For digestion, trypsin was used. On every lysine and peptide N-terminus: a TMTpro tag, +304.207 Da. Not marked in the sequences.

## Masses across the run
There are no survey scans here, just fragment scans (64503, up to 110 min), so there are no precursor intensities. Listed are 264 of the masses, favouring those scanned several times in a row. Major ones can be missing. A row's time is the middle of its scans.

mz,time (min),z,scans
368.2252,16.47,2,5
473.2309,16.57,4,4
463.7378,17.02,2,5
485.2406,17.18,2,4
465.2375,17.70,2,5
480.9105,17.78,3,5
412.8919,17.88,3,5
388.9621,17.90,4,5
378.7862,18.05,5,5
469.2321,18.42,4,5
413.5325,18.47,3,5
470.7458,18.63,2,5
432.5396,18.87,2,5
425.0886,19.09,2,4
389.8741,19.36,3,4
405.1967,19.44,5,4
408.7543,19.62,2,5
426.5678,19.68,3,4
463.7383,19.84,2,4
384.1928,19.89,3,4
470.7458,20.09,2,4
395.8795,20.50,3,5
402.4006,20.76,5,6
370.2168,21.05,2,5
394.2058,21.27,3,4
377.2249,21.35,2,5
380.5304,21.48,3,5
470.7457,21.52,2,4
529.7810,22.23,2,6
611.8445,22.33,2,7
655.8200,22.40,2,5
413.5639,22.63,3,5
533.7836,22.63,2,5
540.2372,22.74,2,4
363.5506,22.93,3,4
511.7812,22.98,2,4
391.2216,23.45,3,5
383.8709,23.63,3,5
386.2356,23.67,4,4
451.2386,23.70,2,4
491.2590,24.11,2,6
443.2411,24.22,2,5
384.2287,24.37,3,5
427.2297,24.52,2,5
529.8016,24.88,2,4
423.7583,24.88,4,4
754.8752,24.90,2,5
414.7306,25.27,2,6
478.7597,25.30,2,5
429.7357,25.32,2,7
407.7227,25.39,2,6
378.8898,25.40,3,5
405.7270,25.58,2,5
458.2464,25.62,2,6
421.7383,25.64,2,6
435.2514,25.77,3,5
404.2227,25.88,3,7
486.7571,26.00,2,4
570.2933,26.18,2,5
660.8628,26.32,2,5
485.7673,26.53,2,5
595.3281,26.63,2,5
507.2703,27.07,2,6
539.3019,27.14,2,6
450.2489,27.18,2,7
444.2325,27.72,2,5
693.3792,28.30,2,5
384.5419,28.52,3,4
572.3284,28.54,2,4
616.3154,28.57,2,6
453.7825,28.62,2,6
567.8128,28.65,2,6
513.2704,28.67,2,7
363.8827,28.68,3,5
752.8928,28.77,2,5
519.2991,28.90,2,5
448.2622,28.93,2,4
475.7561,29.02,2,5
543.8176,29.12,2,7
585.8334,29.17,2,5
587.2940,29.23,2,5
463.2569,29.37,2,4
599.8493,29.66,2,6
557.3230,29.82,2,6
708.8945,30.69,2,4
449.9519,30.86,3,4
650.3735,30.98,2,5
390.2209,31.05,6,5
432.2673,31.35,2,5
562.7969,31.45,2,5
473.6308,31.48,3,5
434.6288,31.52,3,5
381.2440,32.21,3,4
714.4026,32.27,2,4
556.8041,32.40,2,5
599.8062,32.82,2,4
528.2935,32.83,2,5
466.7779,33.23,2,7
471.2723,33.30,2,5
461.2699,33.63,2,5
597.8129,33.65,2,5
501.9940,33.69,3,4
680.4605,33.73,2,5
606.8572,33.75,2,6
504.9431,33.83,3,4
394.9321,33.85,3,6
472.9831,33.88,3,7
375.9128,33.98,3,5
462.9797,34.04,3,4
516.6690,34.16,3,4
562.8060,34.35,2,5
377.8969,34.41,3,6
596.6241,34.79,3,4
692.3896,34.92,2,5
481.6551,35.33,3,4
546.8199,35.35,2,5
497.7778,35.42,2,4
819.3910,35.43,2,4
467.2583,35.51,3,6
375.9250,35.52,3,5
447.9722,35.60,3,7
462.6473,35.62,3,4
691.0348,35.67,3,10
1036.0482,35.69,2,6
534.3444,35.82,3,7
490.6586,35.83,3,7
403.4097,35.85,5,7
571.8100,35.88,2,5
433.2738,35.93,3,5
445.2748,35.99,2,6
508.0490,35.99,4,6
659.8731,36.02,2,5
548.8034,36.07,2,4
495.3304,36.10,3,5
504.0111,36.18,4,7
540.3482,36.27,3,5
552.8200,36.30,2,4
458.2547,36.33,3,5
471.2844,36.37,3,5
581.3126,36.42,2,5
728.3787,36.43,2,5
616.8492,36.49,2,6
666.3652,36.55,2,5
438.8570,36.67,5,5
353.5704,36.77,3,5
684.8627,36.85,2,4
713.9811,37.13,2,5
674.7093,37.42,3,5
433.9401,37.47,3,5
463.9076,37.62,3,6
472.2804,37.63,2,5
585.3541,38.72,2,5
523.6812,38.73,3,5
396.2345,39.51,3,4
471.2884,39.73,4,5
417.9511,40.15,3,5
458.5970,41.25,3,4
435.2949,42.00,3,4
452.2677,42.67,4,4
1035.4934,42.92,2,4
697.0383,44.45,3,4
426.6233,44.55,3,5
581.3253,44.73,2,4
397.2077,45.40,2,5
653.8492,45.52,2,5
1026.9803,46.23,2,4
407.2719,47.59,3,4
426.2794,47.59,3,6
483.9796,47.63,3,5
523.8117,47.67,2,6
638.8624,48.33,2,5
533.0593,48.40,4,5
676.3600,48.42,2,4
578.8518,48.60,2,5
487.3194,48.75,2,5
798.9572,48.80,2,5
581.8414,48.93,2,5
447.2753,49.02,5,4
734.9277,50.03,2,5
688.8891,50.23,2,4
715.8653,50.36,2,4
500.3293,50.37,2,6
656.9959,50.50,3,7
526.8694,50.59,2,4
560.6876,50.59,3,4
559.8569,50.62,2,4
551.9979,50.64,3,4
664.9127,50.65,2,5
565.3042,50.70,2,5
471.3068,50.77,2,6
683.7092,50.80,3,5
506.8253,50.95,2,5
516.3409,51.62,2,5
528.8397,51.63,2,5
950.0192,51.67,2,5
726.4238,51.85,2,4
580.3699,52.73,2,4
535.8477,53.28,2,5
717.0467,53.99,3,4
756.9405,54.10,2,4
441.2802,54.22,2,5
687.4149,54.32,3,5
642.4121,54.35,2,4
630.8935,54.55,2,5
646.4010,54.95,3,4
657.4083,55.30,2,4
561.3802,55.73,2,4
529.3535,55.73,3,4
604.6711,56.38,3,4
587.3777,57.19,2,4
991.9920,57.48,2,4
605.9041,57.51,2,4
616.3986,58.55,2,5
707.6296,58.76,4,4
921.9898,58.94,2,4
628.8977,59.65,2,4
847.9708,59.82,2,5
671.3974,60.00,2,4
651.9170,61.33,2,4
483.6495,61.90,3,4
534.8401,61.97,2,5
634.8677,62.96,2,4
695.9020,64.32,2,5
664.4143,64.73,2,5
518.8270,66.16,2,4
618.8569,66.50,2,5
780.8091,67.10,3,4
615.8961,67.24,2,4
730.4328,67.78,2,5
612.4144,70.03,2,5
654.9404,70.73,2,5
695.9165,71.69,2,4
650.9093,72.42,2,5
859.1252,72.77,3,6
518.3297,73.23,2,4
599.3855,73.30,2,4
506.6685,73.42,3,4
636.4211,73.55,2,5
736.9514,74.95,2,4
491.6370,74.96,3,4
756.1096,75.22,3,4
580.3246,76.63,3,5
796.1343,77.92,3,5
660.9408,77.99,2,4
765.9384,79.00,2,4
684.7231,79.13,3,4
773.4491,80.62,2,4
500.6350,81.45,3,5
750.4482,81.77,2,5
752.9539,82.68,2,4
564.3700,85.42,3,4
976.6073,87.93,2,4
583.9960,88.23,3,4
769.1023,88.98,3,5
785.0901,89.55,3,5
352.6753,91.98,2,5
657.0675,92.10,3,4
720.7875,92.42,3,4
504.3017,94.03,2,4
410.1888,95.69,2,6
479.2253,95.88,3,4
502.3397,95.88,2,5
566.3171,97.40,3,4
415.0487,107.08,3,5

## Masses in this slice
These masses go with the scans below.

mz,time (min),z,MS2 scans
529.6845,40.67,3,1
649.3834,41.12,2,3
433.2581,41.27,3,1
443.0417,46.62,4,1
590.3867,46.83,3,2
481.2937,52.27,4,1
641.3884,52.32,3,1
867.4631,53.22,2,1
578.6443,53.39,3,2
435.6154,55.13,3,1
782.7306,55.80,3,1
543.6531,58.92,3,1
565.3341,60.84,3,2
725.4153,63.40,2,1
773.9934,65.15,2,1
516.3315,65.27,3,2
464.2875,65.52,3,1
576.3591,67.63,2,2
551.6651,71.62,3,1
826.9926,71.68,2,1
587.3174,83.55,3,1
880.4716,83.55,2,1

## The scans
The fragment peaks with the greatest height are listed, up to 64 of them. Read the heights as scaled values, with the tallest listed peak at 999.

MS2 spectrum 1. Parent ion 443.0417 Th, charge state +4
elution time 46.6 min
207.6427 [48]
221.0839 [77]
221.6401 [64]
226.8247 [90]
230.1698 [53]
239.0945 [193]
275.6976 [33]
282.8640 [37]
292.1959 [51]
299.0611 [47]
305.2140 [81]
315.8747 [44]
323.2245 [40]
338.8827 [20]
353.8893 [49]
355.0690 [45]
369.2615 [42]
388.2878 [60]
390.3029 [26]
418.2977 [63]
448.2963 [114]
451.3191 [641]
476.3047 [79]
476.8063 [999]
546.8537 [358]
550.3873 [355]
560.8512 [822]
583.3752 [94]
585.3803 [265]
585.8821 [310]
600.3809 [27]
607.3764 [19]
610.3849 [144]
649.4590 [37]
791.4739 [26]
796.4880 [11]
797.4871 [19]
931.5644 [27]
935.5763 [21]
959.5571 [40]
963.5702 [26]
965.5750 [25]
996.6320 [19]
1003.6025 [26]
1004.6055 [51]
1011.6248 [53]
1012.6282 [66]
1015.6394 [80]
Matched peaks:
| m/z | ion |
|---|---|
| 451.32 | y1 |
| 550.39 | y2 |
| 275.70 | y2 2+ |
| 649.46 | y3 |
| 369.26 | b1 2+ |
| 448.30 | b3 2+ |
| 476.81 | b4 2+ |
| 560.85 | b6 2+ |
| 610.38 | b7 2+ |
| 935.58 | b4-NH3 |
| 305.21 | intact tag |
Ranked matches:
1) KSAGPAVVK [99%]

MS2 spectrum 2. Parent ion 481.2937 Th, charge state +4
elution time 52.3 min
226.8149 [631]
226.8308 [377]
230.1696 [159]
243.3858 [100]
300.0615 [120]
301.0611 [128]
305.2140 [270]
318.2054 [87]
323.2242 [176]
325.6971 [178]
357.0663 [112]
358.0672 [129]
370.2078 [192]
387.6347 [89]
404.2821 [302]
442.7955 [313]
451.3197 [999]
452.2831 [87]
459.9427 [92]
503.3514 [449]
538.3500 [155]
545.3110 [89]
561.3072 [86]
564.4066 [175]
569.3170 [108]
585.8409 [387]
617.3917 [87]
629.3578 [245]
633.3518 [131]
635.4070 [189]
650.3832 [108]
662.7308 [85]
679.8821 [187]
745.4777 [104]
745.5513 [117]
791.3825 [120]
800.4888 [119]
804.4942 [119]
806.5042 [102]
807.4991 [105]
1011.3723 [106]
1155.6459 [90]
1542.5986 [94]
Matched peaks:
| m/z | ion |
|---|---|
| 451.32 | y1 |
| 564.41 | y2 |
| 452.28 | b1 |
| 442.80 | b2 2+ |
| 585.84 | b5 2+ |
| 629.36 | b6 2+ |
| 679.88 | b7 2+ |
| 305.21 | intact tag |
Ranked matches:
1) FKNDGSTIK [99%]

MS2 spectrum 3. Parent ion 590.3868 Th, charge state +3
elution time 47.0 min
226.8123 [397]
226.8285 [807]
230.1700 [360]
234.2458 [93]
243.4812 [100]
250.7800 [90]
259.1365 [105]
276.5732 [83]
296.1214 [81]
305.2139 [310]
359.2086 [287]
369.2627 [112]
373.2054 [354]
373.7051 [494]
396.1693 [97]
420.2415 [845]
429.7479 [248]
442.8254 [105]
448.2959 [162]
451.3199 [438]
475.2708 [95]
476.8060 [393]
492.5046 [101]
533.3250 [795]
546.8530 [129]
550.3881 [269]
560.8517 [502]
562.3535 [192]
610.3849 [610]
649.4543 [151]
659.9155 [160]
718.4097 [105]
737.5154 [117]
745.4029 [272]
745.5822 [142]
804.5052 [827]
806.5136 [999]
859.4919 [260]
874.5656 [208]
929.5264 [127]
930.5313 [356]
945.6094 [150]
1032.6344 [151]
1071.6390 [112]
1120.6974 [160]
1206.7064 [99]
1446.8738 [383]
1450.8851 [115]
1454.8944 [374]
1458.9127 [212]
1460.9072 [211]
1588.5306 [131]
The same neutral mass as scan 1, in a different charge state and at about the same time. Recurring here: that scan's b1 2+, b3 2+, b4 2+, b6 2+, b7 2+, y1, y2 and y3.
Matched peaks:
| m/z | ion |
|---|---|
| 451.32 | y1 |
| 550.39 | y2 |
| 649.45 | y3 |
| 874.57 | y6 |
| 945.61 | y7 |
| 1032.63 | y8 |
| 737.52 | b1 |
| 369.26 | b1 2+ |
| 448.30 | b3 2+ |
| 476.81 | b4 2+ |
| 1120.70 | b6 |
| 560.85 | b6 2+ |
| 610.38 | b7 2+ |
| 659.92 | b8 2+ |
| 305.21 | intact tag |
Ranked matches:
1) KSAGPAVVK [99%]

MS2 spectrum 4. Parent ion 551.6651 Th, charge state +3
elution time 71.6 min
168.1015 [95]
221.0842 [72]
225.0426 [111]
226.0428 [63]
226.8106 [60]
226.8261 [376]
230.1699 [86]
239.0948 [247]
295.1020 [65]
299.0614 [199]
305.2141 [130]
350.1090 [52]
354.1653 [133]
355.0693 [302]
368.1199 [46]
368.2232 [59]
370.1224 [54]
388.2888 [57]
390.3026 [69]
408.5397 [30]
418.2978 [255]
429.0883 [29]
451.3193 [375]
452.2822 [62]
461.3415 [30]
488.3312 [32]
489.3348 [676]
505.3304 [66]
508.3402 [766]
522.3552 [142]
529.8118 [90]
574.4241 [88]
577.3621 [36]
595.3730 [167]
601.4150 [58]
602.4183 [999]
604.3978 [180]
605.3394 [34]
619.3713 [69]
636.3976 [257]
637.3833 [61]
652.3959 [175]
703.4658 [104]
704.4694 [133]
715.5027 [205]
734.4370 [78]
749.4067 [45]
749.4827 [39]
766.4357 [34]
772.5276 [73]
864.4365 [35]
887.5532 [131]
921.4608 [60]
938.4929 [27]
Matched peaks:
| m/z | ion |
|---|---|
| 451.32 | y1 |
| 508.34 | y2 |
| 595.37 | y3 |
| 652.40 | y4 |
| 766.44 | y5 |
| 938.49 | y7 |
| 418.30 | b1 |
| 489.33 | b2 |
| 602.42 | b3 |
| 715.50 | b4 |
| 772.53 | b5 |
| 887.55 | b6 |
| 577.36 | y3-H2O |
| 749.41 | y5-NH3 |
| 864.44 | y6-NH3 |
| 921.46 | y7-NH3 |
| 390.30 | a1 |
| 461.34 | a2 |
| 574.42 | a3 |
| 305.21 | intact tag |
Ranked matches:
1) LALLGDNGSGK [99%]
Probably mixed in: SLVVLTPEGK (3+), giving b2 505.33, b3 604.40, y3 637.38, b4 703.47, y4 734.44

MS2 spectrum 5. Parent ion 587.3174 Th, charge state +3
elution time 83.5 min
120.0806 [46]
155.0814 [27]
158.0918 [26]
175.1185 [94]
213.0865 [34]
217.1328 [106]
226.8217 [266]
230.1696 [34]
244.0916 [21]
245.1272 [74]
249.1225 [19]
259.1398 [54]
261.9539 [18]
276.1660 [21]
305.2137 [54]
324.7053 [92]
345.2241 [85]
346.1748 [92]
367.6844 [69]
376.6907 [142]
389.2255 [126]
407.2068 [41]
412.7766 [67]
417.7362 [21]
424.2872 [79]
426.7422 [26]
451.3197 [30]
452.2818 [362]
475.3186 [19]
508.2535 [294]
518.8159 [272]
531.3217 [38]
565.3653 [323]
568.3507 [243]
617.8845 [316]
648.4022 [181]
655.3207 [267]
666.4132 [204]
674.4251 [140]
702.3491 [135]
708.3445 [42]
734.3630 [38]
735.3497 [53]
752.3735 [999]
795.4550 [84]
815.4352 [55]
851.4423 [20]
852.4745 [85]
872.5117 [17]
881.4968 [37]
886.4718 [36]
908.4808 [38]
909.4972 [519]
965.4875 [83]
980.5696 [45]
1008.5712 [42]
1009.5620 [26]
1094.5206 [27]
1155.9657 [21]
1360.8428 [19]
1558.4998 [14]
Matched peaks:
| m/z | ion |
|---|---|
| 175.12 | y1 |
| 276.17 | y2 |
| 407.21 | y3 |
| 508.25 | y4 |
| 655.32 | y5 |
| 752.37 | y6 |
| 376.69 | y6 2+ |
| 851.44 | y7 |
| 965.49 | y9 |
| 1094.52 | y10 |
| 452.28 | b1 |
| 565.37 | b2 |
| 666.41 | b3 |
| 795.46 | b4 |
| 852.47 | b5 |
| 909.50 | b6 |
| 1008.57 | b7 |
| 158.09 | y1-NH3 |
| 259.14 | y2-NH3 |
| 734.36 | y6-H2O |
| 735.35 | y6-NH3 |
| 367.68 | y6-H2O 2+ |
| 648.40 | b3-H2O |
| 424.29 | a1 |
| 881.50 | a6 |
| 980.57 | a7 |
| 217.13 | internal PF-CO |
| 244.09 | internal EGG |
| 245.13 | internal PF |
| 249.12 | internal FT |
| 346.17 | internal PFT |
| 120.08 | imm(F) |
| 305.21 | intact tag |
Ranked matches:
1) FLTEGGVPFTMTR [99%]

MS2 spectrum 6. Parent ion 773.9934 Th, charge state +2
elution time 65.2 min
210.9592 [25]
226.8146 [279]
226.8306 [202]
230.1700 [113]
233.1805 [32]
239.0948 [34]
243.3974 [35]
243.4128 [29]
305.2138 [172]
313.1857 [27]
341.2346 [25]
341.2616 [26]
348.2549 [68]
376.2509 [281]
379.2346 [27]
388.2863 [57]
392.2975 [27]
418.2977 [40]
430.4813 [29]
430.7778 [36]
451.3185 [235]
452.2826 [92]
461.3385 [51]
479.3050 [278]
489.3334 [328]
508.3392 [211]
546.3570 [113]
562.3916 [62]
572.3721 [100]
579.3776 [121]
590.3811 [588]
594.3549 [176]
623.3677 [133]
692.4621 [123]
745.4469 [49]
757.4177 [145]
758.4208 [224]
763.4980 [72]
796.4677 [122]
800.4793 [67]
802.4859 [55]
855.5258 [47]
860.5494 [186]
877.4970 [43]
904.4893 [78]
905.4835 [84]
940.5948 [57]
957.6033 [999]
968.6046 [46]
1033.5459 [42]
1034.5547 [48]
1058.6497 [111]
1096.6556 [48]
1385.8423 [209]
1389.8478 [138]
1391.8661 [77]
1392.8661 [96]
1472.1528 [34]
Matched peaks:
| m/z | ion |
|---|---|
| 451.32 | y1 |
| 579.38 | y2 |
| 692.46 | y3 |
| 763.50 | y4 |
| 860.55 | y5 |
| 430.78 | y5 2+ |
| 957.60 | y6 |
| 479.31 | y6 2+ |
| 1058.65 | y7 |
| 376.25 | b1 |
| 489.33 | b2 |
| 590.38 | b3 |
| 855.53 | b6 |
| 968.60 | b7 |
| 1096.66 | b8 |
| 572.37 | b3-H2O |
| 348.25 | a1 |
| 461.34 | a2 |
| 562.39 | a3 |
| 313.19 | internal ALQ |
| 379.23 | internal PPAL |
| 305.21 | intact tag |
Ranked matches:
1) ALTPPALQK [99%]

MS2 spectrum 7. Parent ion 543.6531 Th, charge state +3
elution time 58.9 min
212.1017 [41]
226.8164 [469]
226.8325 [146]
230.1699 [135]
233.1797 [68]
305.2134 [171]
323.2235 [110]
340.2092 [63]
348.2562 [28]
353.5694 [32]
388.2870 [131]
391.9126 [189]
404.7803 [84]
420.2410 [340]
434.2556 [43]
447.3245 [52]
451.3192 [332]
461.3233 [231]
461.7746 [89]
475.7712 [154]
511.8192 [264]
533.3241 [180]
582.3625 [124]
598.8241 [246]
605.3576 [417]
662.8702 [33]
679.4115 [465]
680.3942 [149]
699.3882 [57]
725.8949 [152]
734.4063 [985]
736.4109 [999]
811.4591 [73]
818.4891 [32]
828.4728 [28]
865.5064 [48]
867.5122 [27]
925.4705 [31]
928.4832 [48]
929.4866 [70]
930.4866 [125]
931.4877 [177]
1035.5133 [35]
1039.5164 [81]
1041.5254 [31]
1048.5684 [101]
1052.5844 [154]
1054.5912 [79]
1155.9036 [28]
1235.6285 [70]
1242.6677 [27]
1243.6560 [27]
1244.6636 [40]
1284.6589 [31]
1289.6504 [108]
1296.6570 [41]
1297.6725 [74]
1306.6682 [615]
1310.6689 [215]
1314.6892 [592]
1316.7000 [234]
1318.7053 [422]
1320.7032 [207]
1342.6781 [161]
Matched peaks:
| m/z | ion |
|---|---|
| 451.32 | y1 |
| 582.36 | y2 |
| 679.41 | y3 |
| 340.21 | y3 2+ |
| 605.36 | y7 2+ |
| 420.24 | b1 |
| 533.32 | b2 |
| 680.39 | b3 |
| 475.77 | b5 2+ |
| 818.49 | y4-NH3 |
| 305.21 | intact tag |
Ranked matches:
1) DIFNRPMK [99%]

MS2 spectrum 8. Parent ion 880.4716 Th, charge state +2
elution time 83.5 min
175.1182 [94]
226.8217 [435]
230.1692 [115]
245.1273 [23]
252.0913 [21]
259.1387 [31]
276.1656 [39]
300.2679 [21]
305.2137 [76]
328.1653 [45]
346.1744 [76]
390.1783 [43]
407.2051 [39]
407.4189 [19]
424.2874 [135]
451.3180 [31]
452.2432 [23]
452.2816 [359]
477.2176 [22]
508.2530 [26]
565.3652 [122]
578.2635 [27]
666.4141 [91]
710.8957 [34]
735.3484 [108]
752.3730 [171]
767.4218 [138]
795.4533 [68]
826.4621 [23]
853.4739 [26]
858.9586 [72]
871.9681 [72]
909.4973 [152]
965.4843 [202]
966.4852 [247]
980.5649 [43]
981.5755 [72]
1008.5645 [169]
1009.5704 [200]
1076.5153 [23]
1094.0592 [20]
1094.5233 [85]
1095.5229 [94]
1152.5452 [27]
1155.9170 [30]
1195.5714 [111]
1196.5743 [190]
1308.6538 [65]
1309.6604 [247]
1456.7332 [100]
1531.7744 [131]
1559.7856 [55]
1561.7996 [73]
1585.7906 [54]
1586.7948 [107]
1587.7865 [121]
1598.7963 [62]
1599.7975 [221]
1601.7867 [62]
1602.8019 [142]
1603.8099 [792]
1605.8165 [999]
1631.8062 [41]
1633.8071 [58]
The same neutral mass as scan 5, at another charge and at about the same time. The peaks in common include scan 5's b7, y1, y2, y3, y4, y6, y9 and y10.
Matched peaks:
| m/z | ion |
|---|---|
| 175.12 | y1 |
| 276.17 | y2 |
| 407.21 | y3 |
| 508.25 | y4 |
| 752.37 | y6 |
| 965.48 | y9 |
| 1094.52 | y10 |
| 1195.57 | y11 |
| 1308.65 | y12 |
| 452.28 | b1 |
| 565.37 | b2 |
| 666.41 | b3 |
| 795.45 | b4 |
| 909.50 | b6 |
| 1008.56 | b7 |
| 259.14 | y2-NH3 |
| 390.18 | y3-NH3 |
| 735.35 | y6-NH3 |
| 1076.52 | y10-H2O |
| 424.29 | a1 |
| 980.56 | a7 |
| 328.17 | internal PFT-H2O |
| 346.17 | internal PFT |
| 477.22 | internal PFTM |
| 578.26 | internal PFTMT |
| 305.21 | intact tag |
| 1009.57 | b7 isotope |
| 1095.52 | y10 isotope |
Ranked matches:
1) FLTEGGVPFTMTR [99%]

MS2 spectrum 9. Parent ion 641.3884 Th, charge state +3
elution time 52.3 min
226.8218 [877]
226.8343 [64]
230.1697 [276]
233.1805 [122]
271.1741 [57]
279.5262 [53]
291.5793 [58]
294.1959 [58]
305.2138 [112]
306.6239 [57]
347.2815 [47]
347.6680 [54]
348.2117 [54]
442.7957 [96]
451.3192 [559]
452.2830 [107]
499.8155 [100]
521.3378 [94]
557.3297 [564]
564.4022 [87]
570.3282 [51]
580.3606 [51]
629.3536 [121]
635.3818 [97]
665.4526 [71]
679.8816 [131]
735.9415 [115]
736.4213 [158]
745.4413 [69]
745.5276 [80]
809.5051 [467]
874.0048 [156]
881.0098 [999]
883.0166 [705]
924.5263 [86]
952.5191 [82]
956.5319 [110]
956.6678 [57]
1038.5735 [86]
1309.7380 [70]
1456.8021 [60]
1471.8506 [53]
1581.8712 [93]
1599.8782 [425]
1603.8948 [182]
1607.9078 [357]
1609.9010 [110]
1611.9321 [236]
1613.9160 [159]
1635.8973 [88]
Same neutral mass as scan 2, at another charge and at about the same time. The peaks in common include scan 2's b1, b2 2+, b6 2+, b7 2+, y1 and y2.
Matched peaks:
| m/z | ion |
|---|---|
| 451.32 | y1 |
| 564.40 | y2 |
| 665.45 | y3 |
| 809.51 | y5 |
| 924.53 | y6 |
| 1038.57 | y7 |
| 735.94 | y8 2+ |
| 452.28 | b1 |
| 442.80 | b2 2+ |
| 499.82 | b3 2+ |
| 557.33 | b4 2+ |
| 629.35 | b6 2+ |
| 679.88 | b7 2+ |
| 1471.85 | b8 |
| 736.42 | b8 2+ |
| 635.38 | precursor-H2O 3+ |
| 305.21 | intact tag |
Ranked matches:
1) FKNDGSTIK [99%]

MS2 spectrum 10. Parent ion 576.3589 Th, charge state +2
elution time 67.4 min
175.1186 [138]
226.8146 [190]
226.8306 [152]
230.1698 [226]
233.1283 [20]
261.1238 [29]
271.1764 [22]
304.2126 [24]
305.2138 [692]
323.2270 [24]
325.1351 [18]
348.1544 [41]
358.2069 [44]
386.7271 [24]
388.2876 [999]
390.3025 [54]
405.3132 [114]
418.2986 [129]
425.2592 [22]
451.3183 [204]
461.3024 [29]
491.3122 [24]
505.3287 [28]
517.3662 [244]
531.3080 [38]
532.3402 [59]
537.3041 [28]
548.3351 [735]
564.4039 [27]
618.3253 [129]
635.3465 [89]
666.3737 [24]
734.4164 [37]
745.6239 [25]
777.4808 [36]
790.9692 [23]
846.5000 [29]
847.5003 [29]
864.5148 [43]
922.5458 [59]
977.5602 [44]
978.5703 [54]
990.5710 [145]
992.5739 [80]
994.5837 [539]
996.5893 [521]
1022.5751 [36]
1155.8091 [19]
Matched peaks:
| m/z | ion |
|---|---|
| 175.12 | y1 |
| 635.35 | y5 |
| 734.42 | y6 |
| 418.30 | b1 |
| 517.37 | b2 |
| 777.48 | b4 |
| 864.51 | b5 |
| 271.18 | y2-NH3 |
| 358.21 | y3-NH3 |
| 618.33 | y5-NH3 |
| 846.50 | b5-H2O |
| 390.30 | a1 |
| 305.21 | intact tag |
| 847.50 | b5-H2O isotope |
Ranked matches:
1) LVPYSLR [80%]

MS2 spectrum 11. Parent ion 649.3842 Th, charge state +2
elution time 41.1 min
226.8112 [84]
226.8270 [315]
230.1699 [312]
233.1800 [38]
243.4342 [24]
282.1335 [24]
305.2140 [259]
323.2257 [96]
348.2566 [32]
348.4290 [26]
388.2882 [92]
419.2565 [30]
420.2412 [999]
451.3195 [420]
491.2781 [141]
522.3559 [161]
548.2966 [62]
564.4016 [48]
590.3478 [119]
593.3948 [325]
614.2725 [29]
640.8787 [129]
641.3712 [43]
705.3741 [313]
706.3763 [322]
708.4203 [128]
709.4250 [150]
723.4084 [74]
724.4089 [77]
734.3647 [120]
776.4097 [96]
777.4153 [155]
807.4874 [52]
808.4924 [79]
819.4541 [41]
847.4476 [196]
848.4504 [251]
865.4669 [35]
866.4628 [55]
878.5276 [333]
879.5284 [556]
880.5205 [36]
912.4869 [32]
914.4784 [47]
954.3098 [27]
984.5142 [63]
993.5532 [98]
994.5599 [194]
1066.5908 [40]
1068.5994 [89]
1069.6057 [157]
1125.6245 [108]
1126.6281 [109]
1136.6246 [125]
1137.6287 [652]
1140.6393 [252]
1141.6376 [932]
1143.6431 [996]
Matched peaks:
| m/z | ion |
|---|---|
| 451.32 | y1 |
| 522.36 | y2 |
| 593.39 | y3 |
| 708.42 | y4 |
| 807.49 | y5 |
| 878.53 | y6 |
| 420.24 | b1 |
| 491.28 | b2 |
| 590.35 | b3 |
| 705.37 | b4 |
| 776.41 | b5 |
| 847.45 | b6 |
| 819.45 | a6 |
| 305.21 | intact tag |
Ranked matches:
1) N[+0.9840]AVDAAK [99%]

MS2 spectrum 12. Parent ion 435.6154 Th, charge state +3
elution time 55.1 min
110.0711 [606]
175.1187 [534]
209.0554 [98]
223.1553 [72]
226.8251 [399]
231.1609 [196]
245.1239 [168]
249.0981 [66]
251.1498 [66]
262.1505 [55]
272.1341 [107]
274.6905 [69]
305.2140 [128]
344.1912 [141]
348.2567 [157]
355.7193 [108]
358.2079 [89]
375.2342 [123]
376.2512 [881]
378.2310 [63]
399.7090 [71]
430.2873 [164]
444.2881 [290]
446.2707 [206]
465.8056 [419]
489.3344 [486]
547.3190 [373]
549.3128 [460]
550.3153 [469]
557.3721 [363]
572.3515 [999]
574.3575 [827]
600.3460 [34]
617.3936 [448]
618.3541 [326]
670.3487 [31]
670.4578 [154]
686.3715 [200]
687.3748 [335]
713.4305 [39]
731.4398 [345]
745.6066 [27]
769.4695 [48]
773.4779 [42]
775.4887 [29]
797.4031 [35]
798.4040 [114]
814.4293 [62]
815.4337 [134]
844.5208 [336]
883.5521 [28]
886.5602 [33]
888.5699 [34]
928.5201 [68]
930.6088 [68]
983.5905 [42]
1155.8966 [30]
Matched peaks:
| m/z | ion |
|---|---|
| 175.12 | y1 |
| 262.15 | y2 |
| 375.23 | y3 |
| 446.27 | y4 |
| 547.32 | y5 |
| 618.35 | y6 |
| 731.44 | y7 |
| 844.52 | y8 |
| 231.16 | b1 2+ |
| 430.29 | b5 2+ |
| 930.61 | b6 |
| 465.81 | b6 2+ |
| 245.12 | y2-NH3 |
| 358.21 | y3-NH3 |
| 600.35 | y6-H2O |
| 713.43 | y7-H2O |
| 557.37 | b2-NH3 |
| 670.46 | b3-NH3 |
| 305.21 | intact tag |
Ranked matches:
1) RILATALSR [99%]
Probably mixed in: AIQHIFNR (3+), giving b2 489.33, y4 549.31, b3 617.39, y5 686.37, y6 814.43

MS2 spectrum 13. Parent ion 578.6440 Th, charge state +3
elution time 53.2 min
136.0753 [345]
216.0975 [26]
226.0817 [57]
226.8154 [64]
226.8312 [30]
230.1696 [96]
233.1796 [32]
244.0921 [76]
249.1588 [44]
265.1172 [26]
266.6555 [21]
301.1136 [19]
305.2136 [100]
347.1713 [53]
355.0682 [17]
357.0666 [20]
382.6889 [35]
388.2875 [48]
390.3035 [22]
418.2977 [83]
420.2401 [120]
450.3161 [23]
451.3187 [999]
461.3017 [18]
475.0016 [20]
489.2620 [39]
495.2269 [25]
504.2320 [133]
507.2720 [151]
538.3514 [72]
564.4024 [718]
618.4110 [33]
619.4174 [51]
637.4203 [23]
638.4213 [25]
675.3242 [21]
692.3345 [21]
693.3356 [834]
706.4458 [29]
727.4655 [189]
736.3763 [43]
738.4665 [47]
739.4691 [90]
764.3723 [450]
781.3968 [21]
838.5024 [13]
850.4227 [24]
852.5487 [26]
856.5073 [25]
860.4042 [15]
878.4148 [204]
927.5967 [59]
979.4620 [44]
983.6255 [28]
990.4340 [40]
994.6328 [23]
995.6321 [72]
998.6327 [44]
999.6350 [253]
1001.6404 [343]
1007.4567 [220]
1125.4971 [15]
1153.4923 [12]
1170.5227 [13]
Matched peaks:
| m/z | ion |
|---|---|
| 451.32 | y1 |
| 564.40 | y2 |
| 727.47 | y3 |
| 856.51 | y4 |
| 420.24 | b1 |
| 507.27 | b2 |
| 693.34 | b4 |
| 764.37 | b5 |
| 878.41 | b6 |
| 1007.46 | b7 |
| 1170.52 | b8 |
| 838.50 | y4-H2O |
| 489.26 | b2-H2O |
| 675.32 | b4-H2O |
| 860.40 | b6-H2O |
| 990.43 | b7-NH3 |
| 1153.49 | b8-NH3 |
| 736.38 | a5 |
| 850.42 | a6 |
| 979.46 | a7 |
| 216.10 | internal NE-CO |
| 226.08 | internal NE-H2O |
| 244.09 | internal NE |
| 301.11 | internal DAN |
| 136.08 | imm(Y) |
| 305.21 | intact tag |
Ranked matches:
1) DSADANEYLK [99%]

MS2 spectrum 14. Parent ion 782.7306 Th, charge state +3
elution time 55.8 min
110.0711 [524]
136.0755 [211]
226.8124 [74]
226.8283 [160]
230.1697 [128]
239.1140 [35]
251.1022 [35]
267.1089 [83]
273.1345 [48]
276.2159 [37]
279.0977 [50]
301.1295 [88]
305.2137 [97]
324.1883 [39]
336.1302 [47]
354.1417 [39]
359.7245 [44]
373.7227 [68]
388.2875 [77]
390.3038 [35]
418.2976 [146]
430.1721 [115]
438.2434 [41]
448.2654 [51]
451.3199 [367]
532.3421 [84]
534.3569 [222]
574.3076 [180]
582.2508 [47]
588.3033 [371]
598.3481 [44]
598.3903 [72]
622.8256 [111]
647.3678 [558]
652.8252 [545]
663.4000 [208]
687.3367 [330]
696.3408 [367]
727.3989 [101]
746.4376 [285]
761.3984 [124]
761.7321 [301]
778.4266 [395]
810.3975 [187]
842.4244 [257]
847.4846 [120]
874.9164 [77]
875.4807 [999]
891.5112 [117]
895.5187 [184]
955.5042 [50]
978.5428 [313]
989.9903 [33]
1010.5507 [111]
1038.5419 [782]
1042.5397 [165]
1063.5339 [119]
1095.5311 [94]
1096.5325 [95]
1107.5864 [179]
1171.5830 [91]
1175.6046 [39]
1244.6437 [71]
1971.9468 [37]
Matched peaks:
| m/z | ion |
|---|---|
| 451.32 | y1 |
| 727.40 | y3 |
| 842.42 | y4 |
| 955.50 | y5 |
| 1042.54 | y6 |
| 1171.58 | y7 |
| 418.30 | b1 |
| 532.34 | b2 |
| 647.37 | b3 |
| 746.44 | b4 |
| 875.48 | b5 |
| 1038.54 | b6 |
| 1175.60 | b7 |
| 588.30 | b7 2+ |
| 652.83 | b8 2+ |
| 696.34 | b9 2+ |
| 810.40 | b11 2+ |
| 874.92 | b12 2+ |
| 534.36 | y2-CH4SO |
| 663.40 | y3-CH4SO |
| 778.43 | y4-CH4SO |
| 891.51 | y5-CH4SO |
| 978.54 | y6-CH4SO |
| 1107.59 | y7-CH4SO |
| 1244.64 | y8-CH4SO |
| 687.34 | b9-H2O 2+ |
| 390.30 | a1 |
| 847.48 | a5 |
| 1010.55 | a6 |
| 761.40 | precursor-CH4SO 3+ |
| 239.11 | internal HE-CO |
| 267.11 | internal HE |
| 273.13 | internal YH-CO |
| 301.13 | internal YH |
| 336.13 | internal HES-H2O |
| 354.14 | internal HES |
| 430.17 | internal EYH |
| 110.07 | imm(H) |
| 136.08 | imm(Y) |
| 305.21 | intact tag |
| 761.73 | precursor-CH4SO 3+ isotope |
Ranked matches:
1) LNDVEYHESIDEM[+15.9949]K [99%]

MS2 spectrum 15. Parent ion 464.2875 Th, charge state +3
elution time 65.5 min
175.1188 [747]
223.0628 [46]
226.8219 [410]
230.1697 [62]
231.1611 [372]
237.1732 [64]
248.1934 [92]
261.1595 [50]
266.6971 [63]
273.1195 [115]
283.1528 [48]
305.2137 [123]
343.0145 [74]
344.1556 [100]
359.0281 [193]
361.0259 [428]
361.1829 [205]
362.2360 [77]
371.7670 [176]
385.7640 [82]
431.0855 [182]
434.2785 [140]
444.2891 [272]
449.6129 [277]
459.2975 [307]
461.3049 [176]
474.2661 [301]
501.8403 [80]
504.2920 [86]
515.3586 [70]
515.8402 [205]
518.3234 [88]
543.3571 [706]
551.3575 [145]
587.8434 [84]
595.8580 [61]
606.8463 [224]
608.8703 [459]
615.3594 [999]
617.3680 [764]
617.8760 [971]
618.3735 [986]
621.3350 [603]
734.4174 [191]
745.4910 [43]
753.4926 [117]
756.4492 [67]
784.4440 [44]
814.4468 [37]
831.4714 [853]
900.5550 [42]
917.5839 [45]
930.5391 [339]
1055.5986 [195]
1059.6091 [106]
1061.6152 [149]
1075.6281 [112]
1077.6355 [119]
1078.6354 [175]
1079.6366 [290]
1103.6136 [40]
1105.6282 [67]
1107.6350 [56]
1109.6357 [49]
Matched peaks:
| m/z | ion |
|---|---|
| 175.12 | y1 |
| 361.18 | y3 |
| 474.27 | y4 |
| 621.34 | y5 |
| 734.42 | y6 |
| 831.47 | y7 |
| 930.54 | y8 |
| 231.16 | b1 2+ |
| 385.76 | b4 2+ |
| 917.58 | b5 |
| 459.30 | b5 2+ |
| 515.84 | b6 2+ |
| 551.36 | b7 2+ |
| 608.87 | b8 2+ |
| 273.12 | y2-NH3 |
| 344.16 | y3-NH3 |
| 814.45 | y7-NH3 |
| 543.36 | b2-NH3 |
| 753.49 | b4-NH3 |
| 900.56 | b5-NH3 |
| 261.16 | internal LF |
| 305.21 | intact tag |
Ranked matches:
1) RVPLFLADR [99%]

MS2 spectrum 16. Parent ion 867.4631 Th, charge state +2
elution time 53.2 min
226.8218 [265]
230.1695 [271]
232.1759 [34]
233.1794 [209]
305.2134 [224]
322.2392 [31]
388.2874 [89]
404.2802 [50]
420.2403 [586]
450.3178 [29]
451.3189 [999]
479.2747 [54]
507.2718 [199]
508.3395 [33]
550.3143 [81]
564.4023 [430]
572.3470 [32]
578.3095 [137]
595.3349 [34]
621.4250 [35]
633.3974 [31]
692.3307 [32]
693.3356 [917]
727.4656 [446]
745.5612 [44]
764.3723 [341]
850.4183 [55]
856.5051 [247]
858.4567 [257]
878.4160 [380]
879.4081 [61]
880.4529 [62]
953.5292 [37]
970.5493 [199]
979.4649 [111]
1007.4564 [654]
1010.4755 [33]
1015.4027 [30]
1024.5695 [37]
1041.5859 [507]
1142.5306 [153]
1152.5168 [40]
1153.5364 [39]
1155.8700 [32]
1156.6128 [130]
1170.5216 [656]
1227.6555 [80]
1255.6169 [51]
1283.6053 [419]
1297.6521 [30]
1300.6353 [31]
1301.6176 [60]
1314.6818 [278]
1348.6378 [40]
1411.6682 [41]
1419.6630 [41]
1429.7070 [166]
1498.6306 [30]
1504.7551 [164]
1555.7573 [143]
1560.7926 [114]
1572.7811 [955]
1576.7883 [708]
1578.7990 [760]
Same neutral mass as scan 13, in a different charge state and at about the same time. Shared peaks include that scan's b5, b6, b7, b8, y1, y2, y3 and y4.
Matched peaks:
| m/z | ion |
|---|---|
| 451.32 | y1 |
| 564.40 | y2 |
| 727.47 | y3 |
| 856.51 | y4 |
| 970.55 | y5 |
| 1041.59 | y6 |
| 1156.61 | y7 |
| 1227.66 | y8 |
| 1314.68 | y9 |
| 420.24 | b1 |
| 507.27 | b2 |
| 578.31 | b3 |
| 693.34 | b4 |
| 764.37 | b5 |
| 878.42 | b6 |
| 1007.46 | b7 |
| 1170.52 | b8 |
| 1283.61 | b9 |
| 953.53 | y5-NH3 |
| 1024.57 | y6-NH3 |
| 1297.65 | y9-NH3 |
| 1152.52 | b8-H2O |
| 479.27 | a2 |
| 550.31 | a3 |
| 850.42 | a6 |
| 979.46 | a7 |
| 1142.53 | a8 |
| 1255.62 | a9 |
| 858.46 | precursor-H2O 2+ |
| 305.21 | intact tag |
Ranked matches:
1) DSADANEYLK [99%]

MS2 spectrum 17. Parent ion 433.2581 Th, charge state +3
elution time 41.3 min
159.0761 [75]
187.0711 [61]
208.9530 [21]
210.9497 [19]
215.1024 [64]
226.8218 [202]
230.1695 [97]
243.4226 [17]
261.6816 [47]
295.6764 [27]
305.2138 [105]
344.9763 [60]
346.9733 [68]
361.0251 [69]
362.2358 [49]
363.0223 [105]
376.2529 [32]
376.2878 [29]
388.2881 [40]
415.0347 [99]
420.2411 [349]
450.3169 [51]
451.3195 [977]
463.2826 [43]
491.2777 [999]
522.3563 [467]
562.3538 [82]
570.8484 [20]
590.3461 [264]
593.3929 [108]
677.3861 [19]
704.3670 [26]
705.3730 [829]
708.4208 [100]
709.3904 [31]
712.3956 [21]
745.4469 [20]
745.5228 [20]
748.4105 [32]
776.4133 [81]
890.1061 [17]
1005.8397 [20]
The same neutral mass as scan 11, in a different charge state and at about the same time. The peaks in common include scan 11's b2, b3, b4, b5, y1, y2, y3 and y4.
Matched peaks:
| m/z | ion |
|---|---|
| 451.32 | y1 |
| 522.36 | y2 |
| 261.68 | y2 2+ |
| 593.39 | y3 |
| 708.42 | y4 |
| 420.24 | b1 |
| 491.28 | b2 |
| 590.35 | b3 |
| 705.37 | b4 |
| 776.41 | b5 |
| 463.28 | a2 |
| 562.35 | a3 |
| 748.41 | a5 |
| 159.08 | internal DA-CO |
| 187.07 | internal DA |
| 215.10 | internal VD |
| 305.21 | intact tag |
Ranked matches:
1) N[+0.9840]AVDAAK [99%]

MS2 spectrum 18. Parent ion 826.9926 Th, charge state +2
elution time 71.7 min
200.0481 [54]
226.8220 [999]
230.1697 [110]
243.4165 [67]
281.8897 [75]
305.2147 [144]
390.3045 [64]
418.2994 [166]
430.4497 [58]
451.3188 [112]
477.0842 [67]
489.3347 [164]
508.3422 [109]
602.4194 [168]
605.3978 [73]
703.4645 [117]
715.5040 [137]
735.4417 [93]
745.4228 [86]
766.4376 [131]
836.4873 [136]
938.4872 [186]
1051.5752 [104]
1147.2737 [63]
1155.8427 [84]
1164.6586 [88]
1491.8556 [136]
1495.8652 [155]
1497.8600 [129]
The same neutral mass as scan 4, at another charge and at about the same time. Recurring here: that scan's b1, b2, b3, b4, y1, y2, y5 and y7.
Matched peaks:
| m/z | ion |
|---|---|
| 451.32 | y1 |
| 508.34 | y2 |
| 766.44 | y5 |
| 938.49 | y7 |
| 1051.58 | y8 |
| 1164.66 | y9 |
| 418.30 | b1 |
| 489.33 | b2 |
| 602.42 | b3 |
| 715.50 | b4 |
| 390.30 | a1 |
| 305.21 | intact tag |
Ranked matches:
1) LALLGDNGSGK [99%]

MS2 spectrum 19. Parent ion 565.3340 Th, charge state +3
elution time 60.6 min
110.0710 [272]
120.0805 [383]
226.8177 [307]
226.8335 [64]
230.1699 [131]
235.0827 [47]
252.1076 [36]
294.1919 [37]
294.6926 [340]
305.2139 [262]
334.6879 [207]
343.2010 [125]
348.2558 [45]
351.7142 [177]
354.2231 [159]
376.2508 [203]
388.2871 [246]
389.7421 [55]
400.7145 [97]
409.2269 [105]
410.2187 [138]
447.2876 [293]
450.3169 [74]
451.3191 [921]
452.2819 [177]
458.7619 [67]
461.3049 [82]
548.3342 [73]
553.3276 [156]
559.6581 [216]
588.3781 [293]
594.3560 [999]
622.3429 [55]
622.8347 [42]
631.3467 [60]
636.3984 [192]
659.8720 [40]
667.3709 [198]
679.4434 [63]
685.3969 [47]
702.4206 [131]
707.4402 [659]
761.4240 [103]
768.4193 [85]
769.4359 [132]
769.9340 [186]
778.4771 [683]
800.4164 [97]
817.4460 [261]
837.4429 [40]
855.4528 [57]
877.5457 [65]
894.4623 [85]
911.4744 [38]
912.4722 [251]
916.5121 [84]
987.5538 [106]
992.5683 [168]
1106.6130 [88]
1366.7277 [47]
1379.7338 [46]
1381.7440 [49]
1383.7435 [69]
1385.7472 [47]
Matched peaks:
| m/z | ion |
|---|---|
| 451.32 | y1 |
| 588.38 | y2 |
| 294.69 | y2 2+ |
| 702.42 | y3 |
| 351.71 | y3 2+ |
| 817.45 | y4 |
| 409.23 | y4 2+ |
| 916.51 | y5 |
| 458.76 | y5 2+ |
| 987.55 | y6 |
| 659.87 | y9 2+ |
| 376.25 | b1 |
| 447.29 | b2 |
| 594.36 | b3 |
| 707.44 | b4 |
| 778.48 | b5 |
| 877.55 | b6 |
| 992.57 | b7 |
| 1106.61 | b8 |
| 622.34 | b9 2+ |
| 685.40 | y3-NH3 |
| 343.20 | y3-NH3 2+ |
| 800.42 | y4-NH3 |
| 400.71 | y4-NH3 2+ |
| 348.26 | a1 |
| 679.44 | a4 |
| 559.66 | precursor-NH3 3+ |
| 252.11 | internal NH |
| 110.07 | imm(H) |
| 120.08 | imm(F) |
| 305.21 | intact tag |
Ranked matches:
1) AAFLAVDNHK [99%]
Probably mixed in: FTNTSGFANK (3+), giving b2 553.33, y3 636.40, b3 667.37, b4 768.42, b5 855.45, b6 912.47

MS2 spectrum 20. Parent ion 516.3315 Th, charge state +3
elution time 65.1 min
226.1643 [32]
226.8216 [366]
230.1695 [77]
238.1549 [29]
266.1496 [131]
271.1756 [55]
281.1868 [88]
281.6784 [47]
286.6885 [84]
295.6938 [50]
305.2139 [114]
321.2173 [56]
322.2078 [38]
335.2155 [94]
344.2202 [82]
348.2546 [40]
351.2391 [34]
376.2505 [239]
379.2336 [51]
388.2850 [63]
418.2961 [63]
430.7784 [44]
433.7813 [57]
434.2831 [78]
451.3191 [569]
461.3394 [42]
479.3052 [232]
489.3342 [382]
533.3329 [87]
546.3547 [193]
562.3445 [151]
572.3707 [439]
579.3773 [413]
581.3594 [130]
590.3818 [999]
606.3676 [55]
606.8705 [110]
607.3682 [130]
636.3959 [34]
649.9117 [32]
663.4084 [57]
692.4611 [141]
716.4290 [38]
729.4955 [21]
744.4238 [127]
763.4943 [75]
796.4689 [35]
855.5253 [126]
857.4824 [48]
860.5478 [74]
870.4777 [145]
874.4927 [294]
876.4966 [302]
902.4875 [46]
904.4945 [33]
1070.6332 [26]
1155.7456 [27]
The same neutral mass as scan 6, in a different charge state and at about the same time. Recurring here: that scan's b6, y1, y2, y3, y4, y5, y5 2+ and y6 2+.
Matched peaks:
| m/z | ion |
|---|---|
| 451.32 | y1 |
| 226.16 | y1 2+ |
| 579.38 | y2 |
| 692.46 | y3 |
| 763.49 | y4 |
| 860.55 | y5 |
| 430.78 | y5 2+ |
| 479.31 | y6 2+ |
| 376.25 | b1 |
| 489.33 | b2 |
| 590.38 | b3 |
| 855.53 | b6 |
| 281.68 | y2-NH3 2+ |
| 572.37 | b3-H2O |
| 348.25 | a1 |
| 461.34 | a2 |
| 266.15 | internal PPA |
| 379.23 | internal PPAL |
| 305.21 | intact tag |
Ranked matches:
1) ALTPPALQK [99%]

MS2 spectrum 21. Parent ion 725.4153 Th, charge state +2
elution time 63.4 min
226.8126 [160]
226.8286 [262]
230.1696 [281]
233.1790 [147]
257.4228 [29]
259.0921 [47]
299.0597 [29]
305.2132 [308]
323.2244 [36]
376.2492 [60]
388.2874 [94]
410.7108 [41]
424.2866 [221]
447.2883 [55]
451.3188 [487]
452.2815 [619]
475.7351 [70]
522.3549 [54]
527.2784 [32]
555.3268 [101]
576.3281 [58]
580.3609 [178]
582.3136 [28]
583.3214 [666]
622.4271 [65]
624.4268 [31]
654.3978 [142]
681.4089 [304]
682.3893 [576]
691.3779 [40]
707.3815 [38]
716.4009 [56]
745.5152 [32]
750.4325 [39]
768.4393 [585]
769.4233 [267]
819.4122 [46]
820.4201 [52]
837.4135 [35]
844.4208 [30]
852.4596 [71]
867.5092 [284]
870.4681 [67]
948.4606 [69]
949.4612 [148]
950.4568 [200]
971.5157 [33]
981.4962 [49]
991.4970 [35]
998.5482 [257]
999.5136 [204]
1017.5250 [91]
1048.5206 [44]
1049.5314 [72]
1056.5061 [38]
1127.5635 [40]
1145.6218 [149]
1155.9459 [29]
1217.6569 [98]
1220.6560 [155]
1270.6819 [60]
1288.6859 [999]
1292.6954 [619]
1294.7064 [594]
Matched peaks:
| m/z | ion |
|---|---|
| 451.32 | y1 |
| 580.36 | y2 |
| 681.41 | y3 |
| 768.44 | y4 |
| 867.51 | y5 |
| 998.55 | y6 |
| 452.28 | b1 |
| 583.32 | b2 |
| 682.39 | b3 |
| 769.42 | b4 |
| 870.47 | b5 |
| 999.51 | b6 |
| 750.43 | y4-H2O |
| 852.46 | b5-H2O |
| 981.50 | b6-H2O |
| 424.29 | a1 |
| 555.33 | a2 |
| 654.40 | a3 |
| 971.52 | a6 |
| 305.21 | intact tag |
Ranked matches:
1) FMVSTEK [99%]

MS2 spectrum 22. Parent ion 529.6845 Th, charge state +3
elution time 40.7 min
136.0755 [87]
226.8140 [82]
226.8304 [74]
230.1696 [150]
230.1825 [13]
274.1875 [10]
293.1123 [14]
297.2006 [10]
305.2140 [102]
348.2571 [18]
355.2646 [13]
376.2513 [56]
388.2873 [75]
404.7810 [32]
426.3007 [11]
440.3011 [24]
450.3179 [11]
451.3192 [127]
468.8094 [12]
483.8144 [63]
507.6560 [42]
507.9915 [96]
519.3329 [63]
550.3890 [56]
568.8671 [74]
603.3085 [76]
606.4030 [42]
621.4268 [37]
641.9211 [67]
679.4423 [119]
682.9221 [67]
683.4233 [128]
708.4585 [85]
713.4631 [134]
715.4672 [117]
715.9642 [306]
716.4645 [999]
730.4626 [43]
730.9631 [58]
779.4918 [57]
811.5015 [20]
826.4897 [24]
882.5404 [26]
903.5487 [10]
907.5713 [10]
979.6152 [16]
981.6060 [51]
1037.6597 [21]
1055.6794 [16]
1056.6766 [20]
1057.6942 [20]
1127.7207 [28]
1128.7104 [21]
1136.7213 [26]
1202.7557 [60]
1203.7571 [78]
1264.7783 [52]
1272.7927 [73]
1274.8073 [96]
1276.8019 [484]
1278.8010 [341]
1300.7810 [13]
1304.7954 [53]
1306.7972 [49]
Matched peaks:
| m/z | ion |
|---|---|
| 451.32 | y1 |
| 550.39 | y2 |
| 621.43 | y3 |
| 708.46 | y4 |
| 779.49 | y5 |
| 606.40 | y6 2+ |
| 376.25 | b1 |
| 404.78 | b2 2+ |
| 440.30 | b3 2+ |
| 483.81 | b4 2+ |
| 1037.66 | b5 |
| 519.33 | b5 2+ |
| 1136.72 | b6 |
| 568.87 | b6 2+ |
| 348.26 | a1 |
| 305.21 | intact tag |
Ranked matches:
1) AKASAVK [90%]

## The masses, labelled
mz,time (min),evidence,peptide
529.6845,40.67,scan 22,AKASAVK
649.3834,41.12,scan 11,N[+0.9840]AVDAAK
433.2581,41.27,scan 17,N[+0.9840]AVDAAK
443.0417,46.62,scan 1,KSAGPAVVK
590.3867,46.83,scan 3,KSAGPAVVK
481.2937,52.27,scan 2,FKNDGSTIK
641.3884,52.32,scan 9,FKNDGSTIK
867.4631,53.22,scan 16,DSADANEYLK
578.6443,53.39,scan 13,DSADANEYLK
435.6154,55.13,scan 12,RILATALSR
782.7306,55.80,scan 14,LNDVEYHESIDEM[+15.9949]K
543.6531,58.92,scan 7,DIFNRPMK
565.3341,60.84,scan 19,AAFLAVDNHK
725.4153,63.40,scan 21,FMVSTEK
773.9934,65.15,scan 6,ALTPPALQK
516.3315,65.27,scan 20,ALTPPALQK
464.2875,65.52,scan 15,RVPLFLADR
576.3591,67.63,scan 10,LVPYSLR (uncertain)
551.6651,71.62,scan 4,LALLGDNGSGK
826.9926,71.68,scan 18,LALLGDNGSGK
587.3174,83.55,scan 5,FLTEGGVPFTMTR
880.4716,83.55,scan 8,FLTEGGVPFTMTR